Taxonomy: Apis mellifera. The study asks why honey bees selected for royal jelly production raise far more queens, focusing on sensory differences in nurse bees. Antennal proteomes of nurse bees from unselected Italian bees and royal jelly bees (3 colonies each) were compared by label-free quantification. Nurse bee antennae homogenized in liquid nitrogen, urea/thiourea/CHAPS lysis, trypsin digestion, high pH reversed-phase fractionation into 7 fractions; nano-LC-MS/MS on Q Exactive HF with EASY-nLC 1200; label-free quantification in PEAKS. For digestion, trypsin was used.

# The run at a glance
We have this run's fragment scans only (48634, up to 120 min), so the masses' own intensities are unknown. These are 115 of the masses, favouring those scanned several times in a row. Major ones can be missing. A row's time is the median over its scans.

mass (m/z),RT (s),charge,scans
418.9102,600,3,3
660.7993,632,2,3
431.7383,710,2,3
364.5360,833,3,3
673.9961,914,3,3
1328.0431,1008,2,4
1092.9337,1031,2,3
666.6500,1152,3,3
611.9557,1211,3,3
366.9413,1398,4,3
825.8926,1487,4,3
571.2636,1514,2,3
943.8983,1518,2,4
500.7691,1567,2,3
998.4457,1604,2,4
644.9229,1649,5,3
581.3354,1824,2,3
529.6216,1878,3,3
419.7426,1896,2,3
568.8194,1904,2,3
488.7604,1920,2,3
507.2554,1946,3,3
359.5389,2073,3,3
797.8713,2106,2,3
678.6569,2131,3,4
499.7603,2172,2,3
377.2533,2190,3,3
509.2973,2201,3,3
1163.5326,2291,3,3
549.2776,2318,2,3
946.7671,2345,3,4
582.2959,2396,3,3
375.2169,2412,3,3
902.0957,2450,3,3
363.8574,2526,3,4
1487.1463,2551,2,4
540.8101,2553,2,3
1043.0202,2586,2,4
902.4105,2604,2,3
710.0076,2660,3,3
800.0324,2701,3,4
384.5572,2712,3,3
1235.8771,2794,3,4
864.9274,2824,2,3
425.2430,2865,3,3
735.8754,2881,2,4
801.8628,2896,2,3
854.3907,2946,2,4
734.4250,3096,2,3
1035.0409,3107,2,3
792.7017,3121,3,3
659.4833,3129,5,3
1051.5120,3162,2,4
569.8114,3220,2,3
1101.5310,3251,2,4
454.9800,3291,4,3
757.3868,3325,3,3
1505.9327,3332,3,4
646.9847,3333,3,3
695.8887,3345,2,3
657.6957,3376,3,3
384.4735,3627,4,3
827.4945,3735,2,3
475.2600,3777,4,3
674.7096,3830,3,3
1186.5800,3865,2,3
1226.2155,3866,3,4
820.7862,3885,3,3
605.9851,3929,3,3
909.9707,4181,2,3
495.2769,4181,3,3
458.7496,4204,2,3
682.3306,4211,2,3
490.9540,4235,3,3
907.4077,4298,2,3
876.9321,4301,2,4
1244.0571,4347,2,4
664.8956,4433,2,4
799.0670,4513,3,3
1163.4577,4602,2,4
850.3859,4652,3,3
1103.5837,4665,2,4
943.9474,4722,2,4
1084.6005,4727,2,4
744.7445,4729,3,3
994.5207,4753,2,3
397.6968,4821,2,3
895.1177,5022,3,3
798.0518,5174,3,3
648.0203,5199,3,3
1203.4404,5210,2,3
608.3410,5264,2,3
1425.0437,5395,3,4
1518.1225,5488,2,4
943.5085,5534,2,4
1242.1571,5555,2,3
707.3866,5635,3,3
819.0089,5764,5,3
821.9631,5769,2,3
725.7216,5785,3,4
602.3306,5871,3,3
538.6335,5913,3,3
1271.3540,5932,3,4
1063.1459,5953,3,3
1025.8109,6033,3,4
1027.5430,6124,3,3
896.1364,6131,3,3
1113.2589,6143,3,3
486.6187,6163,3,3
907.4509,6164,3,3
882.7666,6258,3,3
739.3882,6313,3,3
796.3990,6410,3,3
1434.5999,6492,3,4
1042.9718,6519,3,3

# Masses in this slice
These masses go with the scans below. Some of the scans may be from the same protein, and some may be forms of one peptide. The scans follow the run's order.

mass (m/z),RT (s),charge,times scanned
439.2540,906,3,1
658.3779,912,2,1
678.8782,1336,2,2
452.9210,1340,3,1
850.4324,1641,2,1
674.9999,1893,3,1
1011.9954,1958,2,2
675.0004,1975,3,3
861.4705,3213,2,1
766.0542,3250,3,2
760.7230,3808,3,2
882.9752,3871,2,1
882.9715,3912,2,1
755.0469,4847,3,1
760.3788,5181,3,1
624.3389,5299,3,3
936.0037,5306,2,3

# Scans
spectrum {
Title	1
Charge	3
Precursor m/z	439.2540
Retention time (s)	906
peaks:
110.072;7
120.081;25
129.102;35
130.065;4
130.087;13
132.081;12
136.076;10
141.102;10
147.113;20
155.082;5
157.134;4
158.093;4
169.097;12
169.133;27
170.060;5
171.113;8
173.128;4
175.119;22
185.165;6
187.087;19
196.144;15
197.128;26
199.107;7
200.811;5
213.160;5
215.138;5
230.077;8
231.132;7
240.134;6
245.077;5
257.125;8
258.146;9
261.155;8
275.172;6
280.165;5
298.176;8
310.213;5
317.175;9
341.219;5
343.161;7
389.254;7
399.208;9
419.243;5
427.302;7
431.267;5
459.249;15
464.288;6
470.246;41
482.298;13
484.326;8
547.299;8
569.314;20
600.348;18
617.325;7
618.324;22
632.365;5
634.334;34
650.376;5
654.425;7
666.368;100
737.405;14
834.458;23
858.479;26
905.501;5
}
Match: TPVLAPAPVAHSR [secure, 99%]
Source protein: Antifreeze protein Maxi (102654146, A0A7M7H625)
Peaks accounted for:
- y1, 175.119
- y3, 399.208
- y4, 470.246
- y5, 569.314
- y6, 666.368
- y7, 737.405
- y8, 834.458
- y9, 905.501
- b2, 199.107
- b3, 298.176
- b5, 482.298
- y1-NH3, 158.093
- b3-H2O, 280.165
- b5-H2O, 464.288
- a2, 171.113
- int. APA, 240.134
- int. PVL, 310.213
- imm(H), 110.072

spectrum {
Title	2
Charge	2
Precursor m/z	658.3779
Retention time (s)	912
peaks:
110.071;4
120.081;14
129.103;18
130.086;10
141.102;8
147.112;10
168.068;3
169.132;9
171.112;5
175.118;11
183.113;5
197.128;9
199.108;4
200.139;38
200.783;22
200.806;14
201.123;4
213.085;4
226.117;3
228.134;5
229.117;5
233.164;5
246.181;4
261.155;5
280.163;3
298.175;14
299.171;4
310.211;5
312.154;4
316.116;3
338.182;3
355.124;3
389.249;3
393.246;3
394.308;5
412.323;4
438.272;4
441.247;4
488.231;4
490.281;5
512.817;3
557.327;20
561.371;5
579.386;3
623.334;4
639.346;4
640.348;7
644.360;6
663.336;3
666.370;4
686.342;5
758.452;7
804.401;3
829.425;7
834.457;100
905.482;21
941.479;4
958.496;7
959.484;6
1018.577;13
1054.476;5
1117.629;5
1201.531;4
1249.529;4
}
Same neutral mass as scan 1, at another charge and at about the same time. The peaks in common include that scan's b2, b3, y1, y6, y8 and y9.
Match: TPVLAPAPVAHSR [secure, 99%]
Source protein: Antifreeze protein Maxi (102654146, A0A7M7H625)
Peaks accounted for:
- y1, 175.118
- y6, 666.370
- y8, 834.457
- y9, 905.482
- y10, 1018.577
- y11, 1117.629
- b2, 199.108
- b3, 298.175
- b3-H2O, 280.163
- b4-H2O, 393.246
- a2, 171.112
- int. PVL, 310.211
- imm(H), 110.071

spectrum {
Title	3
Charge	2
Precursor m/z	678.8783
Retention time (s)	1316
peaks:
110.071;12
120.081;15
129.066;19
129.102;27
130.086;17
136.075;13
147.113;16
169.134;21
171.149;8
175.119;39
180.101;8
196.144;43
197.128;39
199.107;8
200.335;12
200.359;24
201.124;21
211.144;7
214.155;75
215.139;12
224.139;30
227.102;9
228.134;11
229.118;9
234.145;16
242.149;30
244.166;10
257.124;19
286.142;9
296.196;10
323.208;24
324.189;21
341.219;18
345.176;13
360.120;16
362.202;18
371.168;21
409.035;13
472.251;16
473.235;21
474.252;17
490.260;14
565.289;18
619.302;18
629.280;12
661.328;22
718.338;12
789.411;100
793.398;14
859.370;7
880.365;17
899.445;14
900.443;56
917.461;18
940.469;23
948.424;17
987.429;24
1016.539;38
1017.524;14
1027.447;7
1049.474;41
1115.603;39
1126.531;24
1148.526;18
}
Match: QIVVQGLEQQSK [secure, 99%]
Source protein: Antifreeze protein Maxi (102654146, A0A7M7H625)
Peaks accounted for:
- y1, 147.113
- y2, 234.145
- y3, 362.202
- y4, 490.260
- y5, 619.302
- y7, 789.411
- y8, 917.461
- y9, 1016.539
- y10, 1115.603
- b2, 242.149
- b3, 341.219
- y1-H2O, 129.102
- y1-NH3, 130.086
- y3-NH3, 345.176
- y4-H2O, 472.251
- y4-NH3, 473.235
- y8-H2O, 899.445
- y8-NH3, 900.443
- b2-H2O, 224.139
- b3-H2O, 323.208
- b3-NH3, 324.189
- a2, 214.155
- int. VQ, 228.134
- int. QQ, 257.124

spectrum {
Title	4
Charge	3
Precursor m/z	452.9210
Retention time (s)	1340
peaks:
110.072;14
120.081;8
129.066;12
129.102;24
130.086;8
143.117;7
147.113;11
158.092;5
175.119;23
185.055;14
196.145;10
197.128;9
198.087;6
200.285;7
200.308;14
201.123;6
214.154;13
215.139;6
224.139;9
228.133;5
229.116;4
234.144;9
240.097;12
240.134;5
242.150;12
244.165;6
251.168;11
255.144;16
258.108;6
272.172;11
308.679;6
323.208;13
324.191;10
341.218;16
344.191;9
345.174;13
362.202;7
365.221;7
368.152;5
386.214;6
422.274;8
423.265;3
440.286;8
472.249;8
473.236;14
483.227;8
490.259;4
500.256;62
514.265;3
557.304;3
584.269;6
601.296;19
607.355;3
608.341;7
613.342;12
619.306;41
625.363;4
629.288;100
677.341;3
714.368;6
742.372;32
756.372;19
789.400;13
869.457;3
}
The same neutral mass as scan 3, at another charge and at about the same time. Recurring here: scan 3's b2, b3, y1, y2, y3, y4, y5 and y7.
Match: QIVVQGLEQQSK [secure, 99%]
Source protein: Antifreeze protein Maxi (102654146, A0A7M7H625)
Peaks accounted for:
- y1, 147.113
- y2, 234.144
- y3, 362.202
- y4, 490.259
- y5, 619.306
- y7, 789.400
- b2, 242.150
- b3, 341.218
- b4, 440.286
- b6, 625.363
- y1-H2O, 129.102
- y1-NH3, 130.086
- y3-H2O, 344.191
- y3-NH3, 345.174
- y4-H2O, 472.249
- y4-NH3, 473.236
- y5-H2O, 601.296
- y6-H2O, 714.368
- y9-NH3 2+, 500.256
- b2-H2O, 224.139
- b3-H2O, 323.208
- b3-NH3, 324.191
- b4-H2O, 422.274
- b4-NH3, 423.265
- b6-H2O, 607.355
- b6-NH3, 608.341
- a2, 214.154
- int. VQ, 228.133
- int. EQ-H2O, 240.097
- int. EQ, 258.108
Probable co-eluting peptide: IRDEDLINNPR (3+), giving y1 175.119, y2 272.172, y3 386.214, b4 514.265, y5 613.342, b5 629.288, b6 742.372

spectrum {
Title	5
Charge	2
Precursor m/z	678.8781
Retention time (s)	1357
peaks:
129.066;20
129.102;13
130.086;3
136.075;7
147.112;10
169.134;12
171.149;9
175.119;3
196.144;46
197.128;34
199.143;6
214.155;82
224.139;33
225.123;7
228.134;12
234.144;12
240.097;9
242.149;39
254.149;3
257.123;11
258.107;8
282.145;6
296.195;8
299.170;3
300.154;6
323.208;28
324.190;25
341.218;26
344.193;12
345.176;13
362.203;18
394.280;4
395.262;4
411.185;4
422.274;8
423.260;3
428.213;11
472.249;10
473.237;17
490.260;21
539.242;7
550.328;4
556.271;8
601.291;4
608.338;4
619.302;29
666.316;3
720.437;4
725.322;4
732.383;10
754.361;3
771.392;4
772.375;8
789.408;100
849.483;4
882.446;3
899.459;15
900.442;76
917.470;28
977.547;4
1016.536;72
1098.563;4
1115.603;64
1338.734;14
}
The same precursor as scan 3. Recurring here: that scan's y2, y3, y4, y5, y7, y8, y9 and y10.
Match: QIVVQGLEQQSK [secure, 99%]
Source protein: Antifreeze protein Maxi (102654146, A0A7M7H625)
Peaks accounted for:
- y1, 147.112
- y2, 234.144
- y3, 362.203
- y4, 490.260
- y5, 619.302
- y6, 732.383
- y7, 789.408
- y8, 917.470
- y9, 1016.536
- y10, 1115.603
- b2, 242.149
- b3, 341.218
- y1-H2O, 129.102
- y1-NH3, 130.086
- y3-H2O, 344.193
- y3-NH3, 345.176
- y4-H2O, 472.249
- y4-NH3, 473.237
- y5-H2O, 601.291
- y7-H2O, 771.392
- y7-NH3, 772.375
- y8-H2O, 899.459
- y8-NH3, 900.442
- b2-H2O, 224.139
- b2-NH3, 225.123
- b3-H2O, 323.208
- b3-NH3, 324.190
- b4-H2O, 422.274
- b4-NH3, 423.260
- b6-NH3, 608.338
- b7-H2O, 720.437
- b8-H2O, 849.483
- b9-H2O, 977.547
- a2, 214.155
- int. VV-CO, 171.149
- int. VV, 199.143
- int. VQ, 228.134
- int. EQ-H2O, 240.097
- int. QQ, 257.123
- int. EQ, 258.107
- int. GLE-H2O, 282.145
- int. QGL, 299.170
- int. GLE, 300.154
- int. QGLE, 428.213

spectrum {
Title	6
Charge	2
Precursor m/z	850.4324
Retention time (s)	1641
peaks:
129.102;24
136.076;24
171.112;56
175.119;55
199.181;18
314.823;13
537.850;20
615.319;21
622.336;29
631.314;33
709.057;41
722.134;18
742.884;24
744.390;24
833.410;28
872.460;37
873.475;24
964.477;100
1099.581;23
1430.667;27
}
Match: VAVDSENLQLQQAER [secure, 99%]
Source protein: Antifreeze protein Maxi (102654146, A0A7M7H625)
Peaks accounted for:
- y1, 175.119
- y5, 631.314
- y6, 744.390
- y7, 872.460
- y9, 1099.581
- y12, 1430.667
- b2, 171.112

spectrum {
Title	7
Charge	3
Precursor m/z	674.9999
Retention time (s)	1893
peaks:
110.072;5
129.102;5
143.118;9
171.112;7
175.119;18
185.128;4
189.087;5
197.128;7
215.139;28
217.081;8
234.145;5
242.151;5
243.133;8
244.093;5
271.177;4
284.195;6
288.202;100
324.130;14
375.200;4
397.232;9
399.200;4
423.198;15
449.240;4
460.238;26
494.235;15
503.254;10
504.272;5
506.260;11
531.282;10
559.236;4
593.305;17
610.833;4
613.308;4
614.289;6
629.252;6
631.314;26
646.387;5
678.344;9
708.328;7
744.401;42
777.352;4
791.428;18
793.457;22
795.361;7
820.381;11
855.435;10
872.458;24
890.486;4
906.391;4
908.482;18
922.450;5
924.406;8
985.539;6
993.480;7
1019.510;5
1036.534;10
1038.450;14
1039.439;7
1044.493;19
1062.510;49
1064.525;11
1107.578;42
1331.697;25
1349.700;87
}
Relative to scan 6, the neutral mass is about 323.13 Da heavier. The peaks in common include that scan's y1, y5, y6 and y7. Shifted by that mass: that scan's b2 to 494.235 (b5 here).
Match: DAHVAVDSENLQLQQAER [secure, 99%]
Source protein: Antifreeze protein Maxi (102654146, A0A7M7H625)
Peaks accounted for:
- y1, 175.119
- y3, 375.200
- y4, 503.254
- y5, 631.314
- y6, 744.401
- y7, 872.458
- y8, 985.539
- b3, 324.130
- b4, 423.198
- b5, 494.235
- b6, 593.305
- b7, 708.328
- b8, 795.361
- b9, 924.406
- b10, 1038.450
- y5-H2O, 613.308
- y5-NH3, 614.289
- y7-NH3, 855.435
- b8-H2O, 777.352
- b9-H2O, 906.391
- imm(H), 110.072

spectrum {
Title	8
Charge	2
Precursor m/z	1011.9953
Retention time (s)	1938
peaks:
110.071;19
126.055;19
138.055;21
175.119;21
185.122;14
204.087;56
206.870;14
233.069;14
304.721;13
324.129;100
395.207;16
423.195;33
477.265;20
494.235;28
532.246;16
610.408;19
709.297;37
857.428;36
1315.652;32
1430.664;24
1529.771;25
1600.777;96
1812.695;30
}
The same neutral mass as scan 7, in a different charge state. The peaks in common include that scan's b3, b4, b5 and y1.
Match: DAHVAVDSENLQLQQAER [probable, 90%]
Source protein: Antifreeze protein Maxi (102654146, A0A7M7H625)
Peaks accounted for:
- y1, 175.119
- y11, 1315.652
- y12, 1430.664
- y13, 1529.771
- y14, 1600.777
- b3, 324.129
- b4, 423.195
- b5, 494.235
- imm(H), 110.071

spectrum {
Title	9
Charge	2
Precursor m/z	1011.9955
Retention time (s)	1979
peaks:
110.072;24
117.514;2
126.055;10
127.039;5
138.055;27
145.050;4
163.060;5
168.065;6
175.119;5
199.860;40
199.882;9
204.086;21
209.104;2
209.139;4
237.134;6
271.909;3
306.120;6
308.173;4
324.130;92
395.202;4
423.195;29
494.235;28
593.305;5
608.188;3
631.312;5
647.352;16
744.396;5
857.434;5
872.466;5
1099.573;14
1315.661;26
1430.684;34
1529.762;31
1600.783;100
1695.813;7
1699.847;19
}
Same precursor as scan 8. Shared peaks include scan 8's b3, b4, b5, y1, y11, y12, y13 and y14.
Match: DAHVAVDSENLQLQQAER [secure, 99%]
Source protein: Antifreeze protein Maxi (102654146, A0A7M7H625)
Peaks accounted for:
- y1, 175.119
- y5, 631.312
- y6, 744.396
- y7, 872.466
- y9, 1099.573
- y11, 1315.661
- y12, 1430.684
- y13, 1529.762
- y14, 1600.783
- y15, 1699.847
- b3, 324.130
- b4, 423.195
- b5, 494.235
- b6, 593.305
- b3-H2O, 306.120
- a4, 395.202
- int. AH, 209.104
- int. HV-CO, 209.139
- int. HV, 237.134
- int. AHV, 308.173
- imm(H), 110.072

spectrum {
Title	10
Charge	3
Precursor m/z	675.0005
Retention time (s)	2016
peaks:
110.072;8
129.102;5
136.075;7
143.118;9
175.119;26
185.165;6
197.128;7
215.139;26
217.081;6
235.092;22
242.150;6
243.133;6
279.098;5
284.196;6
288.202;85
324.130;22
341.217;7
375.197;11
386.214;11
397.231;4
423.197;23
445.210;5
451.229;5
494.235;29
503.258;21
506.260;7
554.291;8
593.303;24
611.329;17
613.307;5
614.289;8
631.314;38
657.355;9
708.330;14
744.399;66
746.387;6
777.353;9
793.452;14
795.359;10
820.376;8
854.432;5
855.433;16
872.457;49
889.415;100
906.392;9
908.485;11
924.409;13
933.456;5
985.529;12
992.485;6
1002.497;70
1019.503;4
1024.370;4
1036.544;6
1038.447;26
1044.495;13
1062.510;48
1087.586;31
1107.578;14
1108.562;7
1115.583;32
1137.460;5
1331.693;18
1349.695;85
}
Same precursor as scan 7, but 2 min later. Recurring here: that scan's b9, b10, y1, y3, y4, y5, y6 and y7.
Match: DAHVAVDSENLQLQQAER [secure, 99%]
Source protein: Antifreeze protein Maxi (102654146, A0A7M7H625)
Peaks accounted for:
- y1, 175.119
- y3, 375.197
- y4, 503.258
- y5, 631.314
- y6, 744.399
- y7, 872.457
- b3, 324.130
- b4, 423.197
- b5, 494.235
- b6, 593.303
- b7, 708.330
- b8, 795.359
- b9, 924.409
- b10, 1038.447
- y5-H2O, 613.307
- y5-NH3, 614.289
- y7-NH3, 855.433
- b8-H2O, 777.353
- b9-H2O, 906.392
- imm(H), 110.072

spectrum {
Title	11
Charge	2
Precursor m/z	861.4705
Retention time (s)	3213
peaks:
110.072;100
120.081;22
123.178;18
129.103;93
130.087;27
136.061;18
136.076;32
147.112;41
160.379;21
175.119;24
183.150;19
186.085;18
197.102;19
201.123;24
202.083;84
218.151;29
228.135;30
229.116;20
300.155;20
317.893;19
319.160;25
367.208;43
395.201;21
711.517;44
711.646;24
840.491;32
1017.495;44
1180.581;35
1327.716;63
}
Match: GISHPGFSVGGPLANIAK [uncertain, 60%]
Source protein: Antifreeze protein Maxi (102654146, A0A7M7H625), if the peptide is right
Peaks accounted for:
- y1, 147.112
- y2, 218.151
- y9, 840.491
- y14, 1327.716
- b4, 395.201
- y1-H2O, 129.103
- y1-NH3, 130.087
- y2-NH3, 201.123
- a4, 367.208
- imm(H), 110.072
- imm(F), 120.081

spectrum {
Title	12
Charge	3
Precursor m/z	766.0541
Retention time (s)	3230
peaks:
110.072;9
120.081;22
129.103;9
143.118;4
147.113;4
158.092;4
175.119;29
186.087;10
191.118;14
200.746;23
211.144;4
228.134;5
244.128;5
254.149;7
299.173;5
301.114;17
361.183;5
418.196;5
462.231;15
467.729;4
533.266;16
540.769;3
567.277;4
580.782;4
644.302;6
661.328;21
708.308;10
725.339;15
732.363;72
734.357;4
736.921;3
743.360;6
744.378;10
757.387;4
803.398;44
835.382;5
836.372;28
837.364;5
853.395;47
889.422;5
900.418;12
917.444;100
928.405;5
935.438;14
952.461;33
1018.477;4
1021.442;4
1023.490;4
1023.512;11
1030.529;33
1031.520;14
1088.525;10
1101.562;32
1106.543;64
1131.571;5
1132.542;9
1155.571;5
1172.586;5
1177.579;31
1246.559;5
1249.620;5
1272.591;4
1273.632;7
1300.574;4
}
Match: QAM(ox)HQLQVATAALNAAQATADR [secure, 98%]
Source protein: Antifreeze protein Maxi (102654146, A0A7M7H625)
Peaks accounted for:
- y1, 175.119
- y3, 361.183
- y4, 462.231
- y5, 533.266
- y6, 661.328
- y7, 732.363
- y8, 803.398
- y9, 917.444
- y10, 1030.529
- y11, 1101.562
- y12, 1172.586
- y13, 1273.632
- b6, 725.339
- b7, 853.395
- b8, 952.461
- b9, 1023.512
- y1-NH3, 158.092
- y6-NH3, 644.302
- y9-NH3, 900.418
- y12-NH3, 1155.571
- b6-NH3, 708.308
- b7-H2O, 835.382
- b7-NH3, 836.372
- b7-H2O 2+, 418.196
- b8-NH3, 935.438
- b8-H2O 2+, 467.729
- b10-H2O, 1106.543
- b11-H2O, 1177.579
- int. NA, 186.087
- int. QV, 228.134
- int. ATA, 244.128
- int. QVA, 299.173
- imm(H), 110.072

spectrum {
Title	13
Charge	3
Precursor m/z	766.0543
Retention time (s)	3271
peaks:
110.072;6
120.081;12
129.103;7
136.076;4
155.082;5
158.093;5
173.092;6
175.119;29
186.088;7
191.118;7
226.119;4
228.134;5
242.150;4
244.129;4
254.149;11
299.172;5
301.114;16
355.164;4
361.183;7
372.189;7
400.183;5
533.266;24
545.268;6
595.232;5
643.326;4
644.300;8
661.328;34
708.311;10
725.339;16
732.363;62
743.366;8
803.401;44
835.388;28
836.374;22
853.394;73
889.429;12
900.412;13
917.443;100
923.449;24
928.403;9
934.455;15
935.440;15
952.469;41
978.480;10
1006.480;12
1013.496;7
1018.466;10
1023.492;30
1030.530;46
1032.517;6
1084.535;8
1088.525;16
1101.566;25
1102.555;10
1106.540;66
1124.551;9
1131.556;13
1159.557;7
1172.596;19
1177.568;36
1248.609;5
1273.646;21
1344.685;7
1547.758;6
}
The same precursor as scan 12. Recurring here: scan 12's y6, y7, y8, y9, y10, y11, y12 and y13.
Match: QAM(ox)HQLQVATAALNAAQATADR [secure, 98%]
Source protein: Antifreeze protein Maxi (102654146, A0A7M7H625)
Peaks accounted for:
- y1, 175.119
- y3, 361.183
- y5, 533.266
- y6, 661.328
- y7, 732.363
- y8, 803.401
- y9, 917.443
- y10, 1030.530
- y11, 1101.566
- y12, 1172.596
- y13, 1273.646
- y14, 1344.685
- y21 2+, 1084.535
- b6, 725.339
- b7, 853.394
- b8, 952.469
- b9, 1023.492
- b10, 1124.551
- y1-NH3, 158.093
- y6-NH3, 644.300
- y9-NH3, 900.412
- y10-NH3, 1013.496
- b5-NH3, 595.232
- b6-NH3, 708.311
- b7-H2O, 835.388
- b7-NH3, 836.374
- b8-H2O, 934.455
- b8-NH3, 935.440
- b9-NH3, 1006.480
- b10-H2O, 1106.540
- b11-H2O, 1177.568
- b12-H2O, 1248.609
- b15-NH3, 1547.758
- int. AT-H2O, 155.082
- int. AT, 173.092
- int. NA, 186.088
- int. ATA-H2O, 226.119
- int. QV, 228.134
- int. QL, 242.150
- int. ATA, 244.129
- int. QVA, 299.172
- int. AQAT, 372.189
- imm(H), 110.072

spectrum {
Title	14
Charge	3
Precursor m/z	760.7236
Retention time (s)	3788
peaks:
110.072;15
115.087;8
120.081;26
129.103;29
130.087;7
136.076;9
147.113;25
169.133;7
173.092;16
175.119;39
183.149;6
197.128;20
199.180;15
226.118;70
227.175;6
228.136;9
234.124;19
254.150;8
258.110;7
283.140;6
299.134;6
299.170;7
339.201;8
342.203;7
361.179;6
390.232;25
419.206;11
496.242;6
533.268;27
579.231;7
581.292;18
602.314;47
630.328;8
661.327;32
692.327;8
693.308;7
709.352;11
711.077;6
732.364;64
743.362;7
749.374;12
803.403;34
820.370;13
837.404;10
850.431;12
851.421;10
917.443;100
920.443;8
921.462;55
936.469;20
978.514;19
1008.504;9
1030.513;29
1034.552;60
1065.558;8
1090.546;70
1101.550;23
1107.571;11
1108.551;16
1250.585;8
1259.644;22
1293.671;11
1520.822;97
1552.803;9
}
Against scan 12, this peptide measures about 15.99 Da lighter. Shared peaks include that scan's y3, y5, y6, y7, y8, y9, y10 and y11. Shifted by that mass: that scan's b6 to 709.352, b7 to 837.404, b8 to 936.469.
Match: QAMHQLQVATAALNAAQATADR [secure, 99%]
Source protein: Antifreeze protein Maxi (102654146, A0A7M7H625)
Peaks accounted for:
- y1, 175.119
- y3, 361.179
- y5, 533.268
- y6, 661.327
- y7, 732.364
- y8, 803.403
- y9, 917.443
- y10, 1030.513
- y11, 1101.550
- b6, 709.352
- b7, 837.404
- b7 2+, 419.206
- b8, 936.469
- b10, 1108.551
- b5-NH3, 579.231
- b6-NH3, 692.327
- b7-NH3, 820.370
- b10-H2O, 1090.546
- b11-H2O 2+, 581.292
- int. AT, 173.092
- int. QV, 228.136
- int. QVA, 299.170
- imm(H), 110.072
Probable co-eluting peptide: NFPQIATFPDVGSK (2+), giving y1 147.113, y4 390.232, y6 602.314, y8 850.431, y9 921.462, y10 1034.552

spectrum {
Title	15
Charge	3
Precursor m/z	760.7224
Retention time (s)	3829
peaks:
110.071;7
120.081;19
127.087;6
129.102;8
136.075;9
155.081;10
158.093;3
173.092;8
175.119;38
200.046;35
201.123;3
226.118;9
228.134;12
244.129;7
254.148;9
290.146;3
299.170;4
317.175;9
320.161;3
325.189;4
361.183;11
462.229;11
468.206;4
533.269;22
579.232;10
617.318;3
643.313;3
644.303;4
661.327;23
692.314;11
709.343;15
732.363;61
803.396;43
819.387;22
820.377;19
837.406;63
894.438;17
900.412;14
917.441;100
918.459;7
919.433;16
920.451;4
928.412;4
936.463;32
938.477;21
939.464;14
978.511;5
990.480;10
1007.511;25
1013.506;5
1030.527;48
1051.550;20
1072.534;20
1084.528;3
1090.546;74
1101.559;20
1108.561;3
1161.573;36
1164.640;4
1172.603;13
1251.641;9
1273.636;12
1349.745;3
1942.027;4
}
Same precursor as scan 14. Shared peaks include scan 14's y3, y5, y6, y7, y8, y9, y10 and y11.
Match: QAMHQLQVATAALNAAQATADR [secure, 99%]
Source protein: Antifreeze protein Maxi (102654146, A0A7M7H625)
Peaks accounted for:
- y1, 175.119
- y2, 290.146
- y3, 361.183
- y4, 462.229
- y5, 533.269
- y6, 661.327
- y7, 732.363
- y8, 803.396
- y9, 917.441
- y10, 1030.527
- y11, 1101.559
- y12, 1172.603
- y13, 1273.636
- b4, 468.206
- b6, 709.343
- b7, 837.406
- b8, 936.463
- b9, 1007.511
- b10, 1108.561
- y1-NH3, 158.093
- y6-H2O, 643.313
- y6-NH3, 644.303
- y9-NH3, 900.412
- y10-NH3, 1013.506
- y11-NH3, 1084.528
- b5-NH3, 579.232
- b6-NH3, 692.314
- b7-H2O, 819.387
- b7-NH3, 820.377
- b8-H2O, 918.459
- b8-NH3, 919.433
- b9-NH3, 990.480
- b10-H2O, 1090.546
- b11-H2O, 1161.573
- int. AT-H2O, 155.081
- int. AT, 173.092
- int. ATA-H2O, 226.118
- int. QV, 228.134
- int. ATA, 244.129
- int. QVA, 299.170
- imm(H), 110.071

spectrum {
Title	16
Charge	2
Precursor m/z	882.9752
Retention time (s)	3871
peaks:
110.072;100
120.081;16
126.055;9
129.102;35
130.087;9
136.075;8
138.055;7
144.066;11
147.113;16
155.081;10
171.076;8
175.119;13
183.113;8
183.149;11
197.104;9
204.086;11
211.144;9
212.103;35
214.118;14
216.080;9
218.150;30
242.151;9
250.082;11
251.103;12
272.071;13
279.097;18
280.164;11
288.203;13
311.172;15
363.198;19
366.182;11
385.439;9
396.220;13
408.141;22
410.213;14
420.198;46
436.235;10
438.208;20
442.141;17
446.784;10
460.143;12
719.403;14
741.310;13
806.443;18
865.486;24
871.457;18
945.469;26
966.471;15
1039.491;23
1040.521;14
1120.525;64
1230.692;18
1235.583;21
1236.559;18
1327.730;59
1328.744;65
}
Match: (carb)-GISHPGFSVGGPLANIAK [outside chance, 35%]
Source protein: Antifreeze protein Maxi (102654146, A0A7M7H625), if the peptide is right
Peaks accounted for:
- y1, 147.113
- y2, 218.150
- y13, 1230.692
- y14, 1327.730
- b2, 214.118
- b4, 438.208
- b11, 1039.491
- y1-H2O, 129.102
- y1-NH3, 130.087
- b4-H2O, 420.198
- a4, 410.213
- int. GGP, 212.103
- int. VGGP, 311.172
- int. PLAN, 396.220
- imm(H), 110.072
- imm(F), 120.081
- y14 13C, 1328.744

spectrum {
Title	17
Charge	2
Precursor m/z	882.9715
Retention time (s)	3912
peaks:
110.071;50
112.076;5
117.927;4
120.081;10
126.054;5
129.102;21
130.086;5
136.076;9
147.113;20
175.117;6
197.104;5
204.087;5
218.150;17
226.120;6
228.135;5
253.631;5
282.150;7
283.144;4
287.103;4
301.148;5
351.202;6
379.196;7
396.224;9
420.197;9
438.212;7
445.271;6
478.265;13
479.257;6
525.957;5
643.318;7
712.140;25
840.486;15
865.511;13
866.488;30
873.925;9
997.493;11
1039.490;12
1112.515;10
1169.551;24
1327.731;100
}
Match: (carb)-GISHPGFSVGGPLANIAK [outside chance, 35%]
Source protein: Antifreeze protein Maxi (102654146, A0A7M7H625), if the peptide is right
Peaks accounted for:
- y1, 147.113
- y2, 218.150
- y4, 445.271
- y9, 840.486
- y14, 1327.731
- b3, 301.148
- b4, 438.212
- b11, 1039.490
- y1-H2O, 129.102
- y1-NH3, 130.086
- b3-H2O, 283.144
- b4-H2O, 420.197
- int. NI, 228.135
- int. PLAN, 396.224
- imm(H), 110.071
- imm(F), 120.081

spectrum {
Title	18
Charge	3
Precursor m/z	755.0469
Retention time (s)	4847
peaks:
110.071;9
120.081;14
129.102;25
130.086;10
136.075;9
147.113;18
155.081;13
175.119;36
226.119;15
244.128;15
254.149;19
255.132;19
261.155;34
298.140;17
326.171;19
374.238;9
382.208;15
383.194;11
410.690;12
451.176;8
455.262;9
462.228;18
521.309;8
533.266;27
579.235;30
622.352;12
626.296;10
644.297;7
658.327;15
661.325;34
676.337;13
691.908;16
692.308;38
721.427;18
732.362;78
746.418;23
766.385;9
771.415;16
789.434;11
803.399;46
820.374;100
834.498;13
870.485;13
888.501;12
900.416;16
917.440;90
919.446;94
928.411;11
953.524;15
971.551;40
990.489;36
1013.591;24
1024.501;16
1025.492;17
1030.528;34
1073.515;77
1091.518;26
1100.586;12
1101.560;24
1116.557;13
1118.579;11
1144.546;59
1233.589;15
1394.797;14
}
Relative to scan 15, this peptide measures about 17.03 Da lighter. Recurring here: that scan's y4, y5, y6, y7, y8, y9, y10 and y11. Moved by the same mass: scan 15's b4 to 451.176, b6 to 692.308, b7 to 820.374, b8 to 919.446, b9 to 990.489.
Match: (pyro)-QAMHQLQVATAALNAAQATADR [secure, 99%]
Source protein: Antifreeze protein Maxi (102654146, A0A7M7H625)
Peaks accounted for:
- y1, 175.119
- y4, 462.228
- y5, 533.266
- y6, 661.325
- y7, 732.362
- y8, 803.399
- y9, 917.440
- y10, 1030.528
- y11, 1101.560
- b4, 451.176
- b5, 579.235
- b6, 692.308
- b7, 820.374
- b7 2+, 410.690
- b8, 919.446
- b9, 990.489
- b10, 1091.518
- b12, 1233.589
- b15 2+, 766.385
- y6-NH3, 644.297
- y9-NH3, 900.416
- b10-H2O, 1073.515
- b11-H2O, 1144.546
- a2, 155.081
- int. ATA-H2O, 226.119
- int. ATA, 244.128
- imm(H), 110.071

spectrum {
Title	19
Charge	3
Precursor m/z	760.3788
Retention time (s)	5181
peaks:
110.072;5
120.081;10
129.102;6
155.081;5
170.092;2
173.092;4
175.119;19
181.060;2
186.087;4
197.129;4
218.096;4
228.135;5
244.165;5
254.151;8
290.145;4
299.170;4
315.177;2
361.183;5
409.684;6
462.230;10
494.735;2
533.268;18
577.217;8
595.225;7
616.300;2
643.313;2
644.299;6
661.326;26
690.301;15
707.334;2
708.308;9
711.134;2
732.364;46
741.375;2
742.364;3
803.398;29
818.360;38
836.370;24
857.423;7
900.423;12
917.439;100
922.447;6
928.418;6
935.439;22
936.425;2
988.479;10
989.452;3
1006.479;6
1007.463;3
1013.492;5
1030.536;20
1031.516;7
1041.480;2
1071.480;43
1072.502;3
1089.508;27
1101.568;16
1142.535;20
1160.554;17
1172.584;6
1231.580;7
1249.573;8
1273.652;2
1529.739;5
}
Relative to scan 18, the neutral mass is about 16.00 Da heavier. Recurring here: scan 18's y4, y5, y6, y7, y8, y9, y10 and y11. Shifted by that mass: that scan's b5 to 595.225, b6 to 708.308, b7 to 836.370, b8 to 935.439, b9 to 1006.479.
Match: (pyro)-QAM(ox)HQLQVATAALNAAQATADR [secure, 99%]
Source protein: Antifreeze protein Maxi (102654146, A0A7M7H625)
Peaks accounted for:
- y1, 175.119
- y2, 290.145
- y3, 361.183
- y4, 462.230
- y5, 533.268
- y6, 661.326
- y7, 732.364
- y8, 803.398
- y9, 917.439
- y10, 1030.536
- y11, 1101.568
- y13, 1273.652
- b5, 595.225
- b6, 708.308
- b7, 836.370
- b8, 935.439
- b9, 1006.479
- y6-H2O, 643.313
- y6-NH3, 644.299
- y9-NH3, 900.423
- y10-NH3, 1013.492
- b5-H2O, 577.217
- b6-H2O, 690.301
- b7-H2O, 818.360
- b7-H2O 2+, 409.684
- b9-H2O, 988.479
- b9-NH3, 989.452
- b9-H2O 2+, 494.735
- b10-H2O, 1089.508
- b11-H2O, 1160.554
- b12-H2O, 1231.580
- b12-H2O 2+, 616.300
- b15-H2O, 1529.739
- a2, 155.081
- int. AT, 173.092
- int. NA, 186.087
- int. QV, 228.135
- int. QVA, 299.170
- imm(H), 110.072

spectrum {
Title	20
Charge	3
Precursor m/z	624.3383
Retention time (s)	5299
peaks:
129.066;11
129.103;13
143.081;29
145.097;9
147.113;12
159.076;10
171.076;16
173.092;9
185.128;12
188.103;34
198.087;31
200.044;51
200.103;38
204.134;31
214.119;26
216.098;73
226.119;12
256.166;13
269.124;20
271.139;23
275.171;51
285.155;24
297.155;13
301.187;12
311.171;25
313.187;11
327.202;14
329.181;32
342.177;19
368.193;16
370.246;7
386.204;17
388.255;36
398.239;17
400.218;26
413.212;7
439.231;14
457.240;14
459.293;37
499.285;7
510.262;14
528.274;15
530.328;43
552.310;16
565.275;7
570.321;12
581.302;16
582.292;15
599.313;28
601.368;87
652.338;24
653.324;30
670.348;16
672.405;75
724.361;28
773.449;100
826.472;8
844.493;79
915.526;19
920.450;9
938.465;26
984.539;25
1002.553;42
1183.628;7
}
Match: NTLAQAAAQSAATAAAALAGK [secure, 99%]
Source protein: Antifreeze protein Maxi (102654146, A0A7M7H625)
Peaks accounted for:
- y1, 147.113
- y2, 204.134
- y3, 275.171
- y4, 388.255
- y5, 459.293
- y6, 530.328
- y7, 601.368
- y7 2+, 301.187
- y8, 672.405
- y9, 773.449
- y10, 844.493
- y11, 915.526
- y12, 1002.553
- b2, 216.098
- b3, 329.181
- b4, 400.218
- b5, 528.274
- b6, 599.313
- b7, 670.348
- y1-H2O, 129.103
- y4-H2O, 370.246
- y10-H2O, 826.472
- y12-H2O, 984.539
- b2-H2O, 198.087
- b3-H2O, 311.171
- b5-H2O, 510.262
- b6-H2O, 581.302
- b6-NH3, 582.292
- b7-H2O, 652.338
- b7-NH3, 653.324
- b8-NH3, 724.361
- b10-H2O, 938.465
- a2, 188.103
- int. AG, 129.066
- int. AA, 143.081
- int. AT-CO, 145.097
- int. SA, 159.076
- int. AT, 173.092
- int. LA, 185.128
- int. AQ, 200.103
- int. AAA, 214.119
- int. AAL, 256.166
- int. AQA, 271.139
- int. AAAA, 285.155
- int. LAQ, 313.187
- int. AAAL, 327.202
- int. AQAA, 342.177

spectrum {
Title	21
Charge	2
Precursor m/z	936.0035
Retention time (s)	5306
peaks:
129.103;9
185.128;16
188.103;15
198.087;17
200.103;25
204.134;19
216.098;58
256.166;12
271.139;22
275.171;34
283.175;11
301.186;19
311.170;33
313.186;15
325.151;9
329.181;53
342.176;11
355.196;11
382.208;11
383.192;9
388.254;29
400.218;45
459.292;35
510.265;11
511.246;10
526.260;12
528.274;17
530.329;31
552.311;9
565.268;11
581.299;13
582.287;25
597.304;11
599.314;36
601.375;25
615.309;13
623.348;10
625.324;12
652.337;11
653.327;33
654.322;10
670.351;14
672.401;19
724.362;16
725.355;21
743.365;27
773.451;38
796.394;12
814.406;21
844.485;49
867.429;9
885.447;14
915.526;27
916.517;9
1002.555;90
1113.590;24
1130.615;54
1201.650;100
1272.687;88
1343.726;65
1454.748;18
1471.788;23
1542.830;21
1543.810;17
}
Same neutral mass as scan 20, at another charge and at about the same time. Shared peaks include scan 20's y4, y5, y6, y8, y9, y10, y11 and y12.
Match: NTLAQAAAQSAATAAAALAGK [secure, 99%]
Source protein: Antifreeze protein Maxi (102654146, A0A7M7H625)
Peaks accounted for:
- y2, 204.134
- y3, 275.171
- y4, 388.254
- y5, 459.292
- y6, 530.329
- y8, 672.401
- y9, 773.451
- y10, 844.485
- y11, 915.526
- y12, 1002.555
- y13, 1130.615
- y14, 1201.650
- y15, 1272.687
- y16, 1343.726
- y17, 1471.788
- y18, 1542.830
- b2, 216.098
- b3, 329.181
- b4, 400.218
- b5, 528.274
- b6, 599.314
- b7, 670.351
- y1-H2O, 129.103
- y13-NH3, 1113.590
- y17-NH3, 1454.748
- b2-H2O, 198.087
- b3-H2O, 311.170
- b4-H2O, 382.208
- b4-NH3, 383.192
- b5-H2O, 510.265
- b5-NH3, 511.246
- b6-H2O, 581.299
- b6-NH3, 582.287
- b7-H2O, 652.337
- b7-NH3, 653.327
- b8-NH3, 724.362
- a2, 188.103
- a3, 301.186
- int. LA, 185.128
- int. AQ, 200.103
- int. AAL, 256.166
- int. AQA, 271.139
- int. LAQ, 313.186
- int. AQAA, 342.176

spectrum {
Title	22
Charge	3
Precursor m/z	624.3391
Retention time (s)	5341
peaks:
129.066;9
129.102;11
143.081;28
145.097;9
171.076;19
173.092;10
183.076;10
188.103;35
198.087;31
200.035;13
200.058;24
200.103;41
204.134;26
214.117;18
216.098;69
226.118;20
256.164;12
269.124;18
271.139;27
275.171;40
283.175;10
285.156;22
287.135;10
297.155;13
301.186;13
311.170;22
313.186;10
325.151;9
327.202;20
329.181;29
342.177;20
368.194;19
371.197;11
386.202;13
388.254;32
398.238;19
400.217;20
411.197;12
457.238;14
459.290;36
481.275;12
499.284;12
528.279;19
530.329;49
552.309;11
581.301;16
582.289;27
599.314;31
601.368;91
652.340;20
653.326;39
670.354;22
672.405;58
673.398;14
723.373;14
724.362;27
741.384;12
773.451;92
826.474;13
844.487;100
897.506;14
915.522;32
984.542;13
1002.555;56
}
The same precursor as scan 20. Shared peaks include that scan's y6, y7, y7 2+, y8, y9, y10, y11 and y12.
Match: NTLAQAAAQSAATAAAALAGK [secure, 99%]
Source protein: Antifreeze protein Maxi (102654146, A0A7M7H625)
Peaks accounted for:
- y2, 204.134
- y3, 275.171
- y4, 388.254
- y5, 459.290
- y6, 530.329
- y7, 601.368
- y7 2+, 301.186
- y8, 672.405
- y9, 773.451
- y10, 844.487
- y11, 915.522
- y12, 1002.555
- b2, 216.098
- b3, 329.181
- b4, 400.217
- b5, 528.279
- b6, 599.314
- b7, 670.354
- b8, 741.384
- y1-H2O, 129.102
- y10-H2O, 826.474
- y11-H2O, 897.506
- y12-H2O, 984.542
- b2-H2O, 198.087
- b3-H2O, 311.170
- b6-H2O, 581.301
- b6-NH3, 582.289
- b7-H2O, 652.340
- b7-NH3, 653.326
- b8-H2O, 723.373
- b8-NH3, 724.362
- a2, 188.103
- int. AG, 129.066
- int. AA, 143.081
- int. AT-CO, 145.097
- int. AT, 173.092
- int. AQ, 200.103
- int. AAA, 214.117
- int. AAL, 256.164
- int. AQS-H2O, 269.124
- int. AQA, 271.139
- int. AAAA, 285.156
- int. AQS, 287.135
- int. LAQ, 313.186
- int. AAAL, 327.202
- int. AQAA, 342.177

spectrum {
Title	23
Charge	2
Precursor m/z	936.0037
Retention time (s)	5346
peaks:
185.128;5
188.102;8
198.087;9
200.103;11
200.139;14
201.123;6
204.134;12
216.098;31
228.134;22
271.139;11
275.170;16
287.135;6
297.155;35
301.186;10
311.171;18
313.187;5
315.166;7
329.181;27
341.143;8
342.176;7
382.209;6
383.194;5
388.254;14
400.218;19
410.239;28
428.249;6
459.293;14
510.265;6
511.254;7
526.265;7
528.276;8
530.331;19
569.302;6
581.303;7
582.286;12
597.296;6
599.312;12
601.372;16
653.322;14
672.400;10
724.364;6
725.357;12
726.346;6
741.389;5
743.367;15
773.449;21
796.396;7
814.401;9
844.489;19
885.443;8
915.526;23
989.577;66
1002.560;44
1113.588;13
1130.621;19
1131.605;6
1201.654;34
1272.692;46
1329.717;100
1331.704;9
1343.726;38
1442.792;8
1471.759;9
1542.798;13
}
The same neutral mass as scan 20, in a different charge state. The peaks in common include that scan's y5, y6, y7, y8, y9, y10, y11 and y12.
Match: NTLAQAAAQSAATAAAALAGK [secure, 99%]
Source protein: Antifreeze protein Maxi (102654146, A0A7M7H625)
Peaks accounted for:
- y2, 204.134
- y3, 275.170
- y4, 388.254
- y5, 459.293
- y6, 530.331
- y7, 601.372
- y8, 672.400
- y9, 773.449
- y10, 844.489
- y11, 915.526
- y12, 1002.560
- y13, 1130.621
- y14, 1201.654
- y15, 1272.692
- y16, 1343.726
- b2, 216.098
- b3, 329.181
- b4, 400.218
- b5, 528.276
- b6, 599.312
- b8, 741.389
- y13-NH3, 1113.588
- b2-H2O, 198.087
- b3-H2O, 311.171
- b4-H2O, 382.209
- b4-NH3, 383.194
- b5-H2O, 510.265
- b5-NH3, 511.254
- b6-H2O, 581.303
- b6-NH3, 582.286
- b7-NH3, 653.322
- b8-NH3, 724.364
- a2, 188.102
- a3, 301.186
- int. LA, 185.128
- int. AQ, 200.103
- int. AQA, 271.139
- int. AQS, 287.135
- int. LAQ, 313.187
- int. AQAA, 342.176
Probable co-eluting peptide: NISIIPQDPVLFSGTLR (2+), giving b2 228.134, b3 315.166, b4 428.249, y9 989.577, y12 1329.717, y13 1442.792

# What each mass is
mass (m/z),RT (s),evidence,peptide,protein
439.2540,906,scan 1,TPVLAPAPVAHSR,Antifreeze protein Maxi (A0A7M7H625)
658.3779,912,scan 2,TPVLAPAPVAHSR,Antifreeze protein Maxi (A0A7M7H625)
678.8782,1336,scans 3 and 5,QIVVQGLEQQSK,Antifreeze protein Maxi (A0A7M7H625)
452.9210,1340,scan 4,QIVVQGLEQQSK,Antifreeze protein Maxi (A0A7M7H625)
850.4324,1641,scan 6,VAVDSENLQLQQAER,Antifreeze protein Maxi (A0A7M7H625)
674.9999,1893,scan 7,DAHVAVDSENLQLQQAER,Antifreeze protein Maxi (A0A7M7H625)
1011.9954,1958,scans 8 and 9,DAHVAVDSENLQLQQAER,Antifreeze protein Maxi (A0A7M7H625)
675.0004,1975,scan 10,DAHVAVDSENLQLQQAER,Antifreeze protein Maxi (A0A7M7H625)
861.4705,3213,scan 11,GISHPGFSVGGPLANIAK (uncertain),"Antifreeze protein Maxi (A0A7M7H625), if the peptide is right"
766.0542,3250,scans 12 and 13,QAM(ox)HQLQVATAALNAAQATADR,Antifreeze protein Maxi (A0A7M7H625)
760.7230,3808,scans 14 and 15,QAMHQLQVATAALNAAQATADR,Antifreeze protein Maxi (A0A7M7H625)
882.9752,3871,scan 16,(carb)-GISHPGFSVGGPLANIAK (only a guess),"Antifreeze protein Maxi (A0A7M7H625), if the peptide is right"
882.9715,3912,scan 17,(carb)-GISHPGFSVGGPLANIAK (only a guess),"Antifreeze protein Maxi (A0A7M7H625), if the peptide is right"
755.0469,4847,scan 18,(pyro)-QAMHQLQVATAALNAAQATADR,Antifreeze protein Maxi (A0A7M7H625)
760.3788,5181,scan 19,(pyro)-QAM(ox)HQLQVATAALNAAQATADR,Antifreeze protein Maxi (A0A7M7H625)
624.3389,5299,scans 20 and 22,NTLAQAAAQSAATAAAALAGK,Antifreeze protein Maxi (A0A7M7H625)
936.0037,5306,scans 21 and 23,NTLAQAAAQSAATAAAALAGK,Antifreeze protein Maxi (A0A7M7H625)

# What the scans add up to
- Scans 1, 2, 3, 4, 5, 6, 7, 8, 9, 10, 12, 13, 14, 15, 18, 19, 20, 21, 22 and 23: 6 peptides of Antifreeze protein Maxi (102654146, A0A7M7H625). These scans cover residues 52-64, 108-158 and 169-190 of its 364 residues. Scans 11, 16 and 17 may belong here too.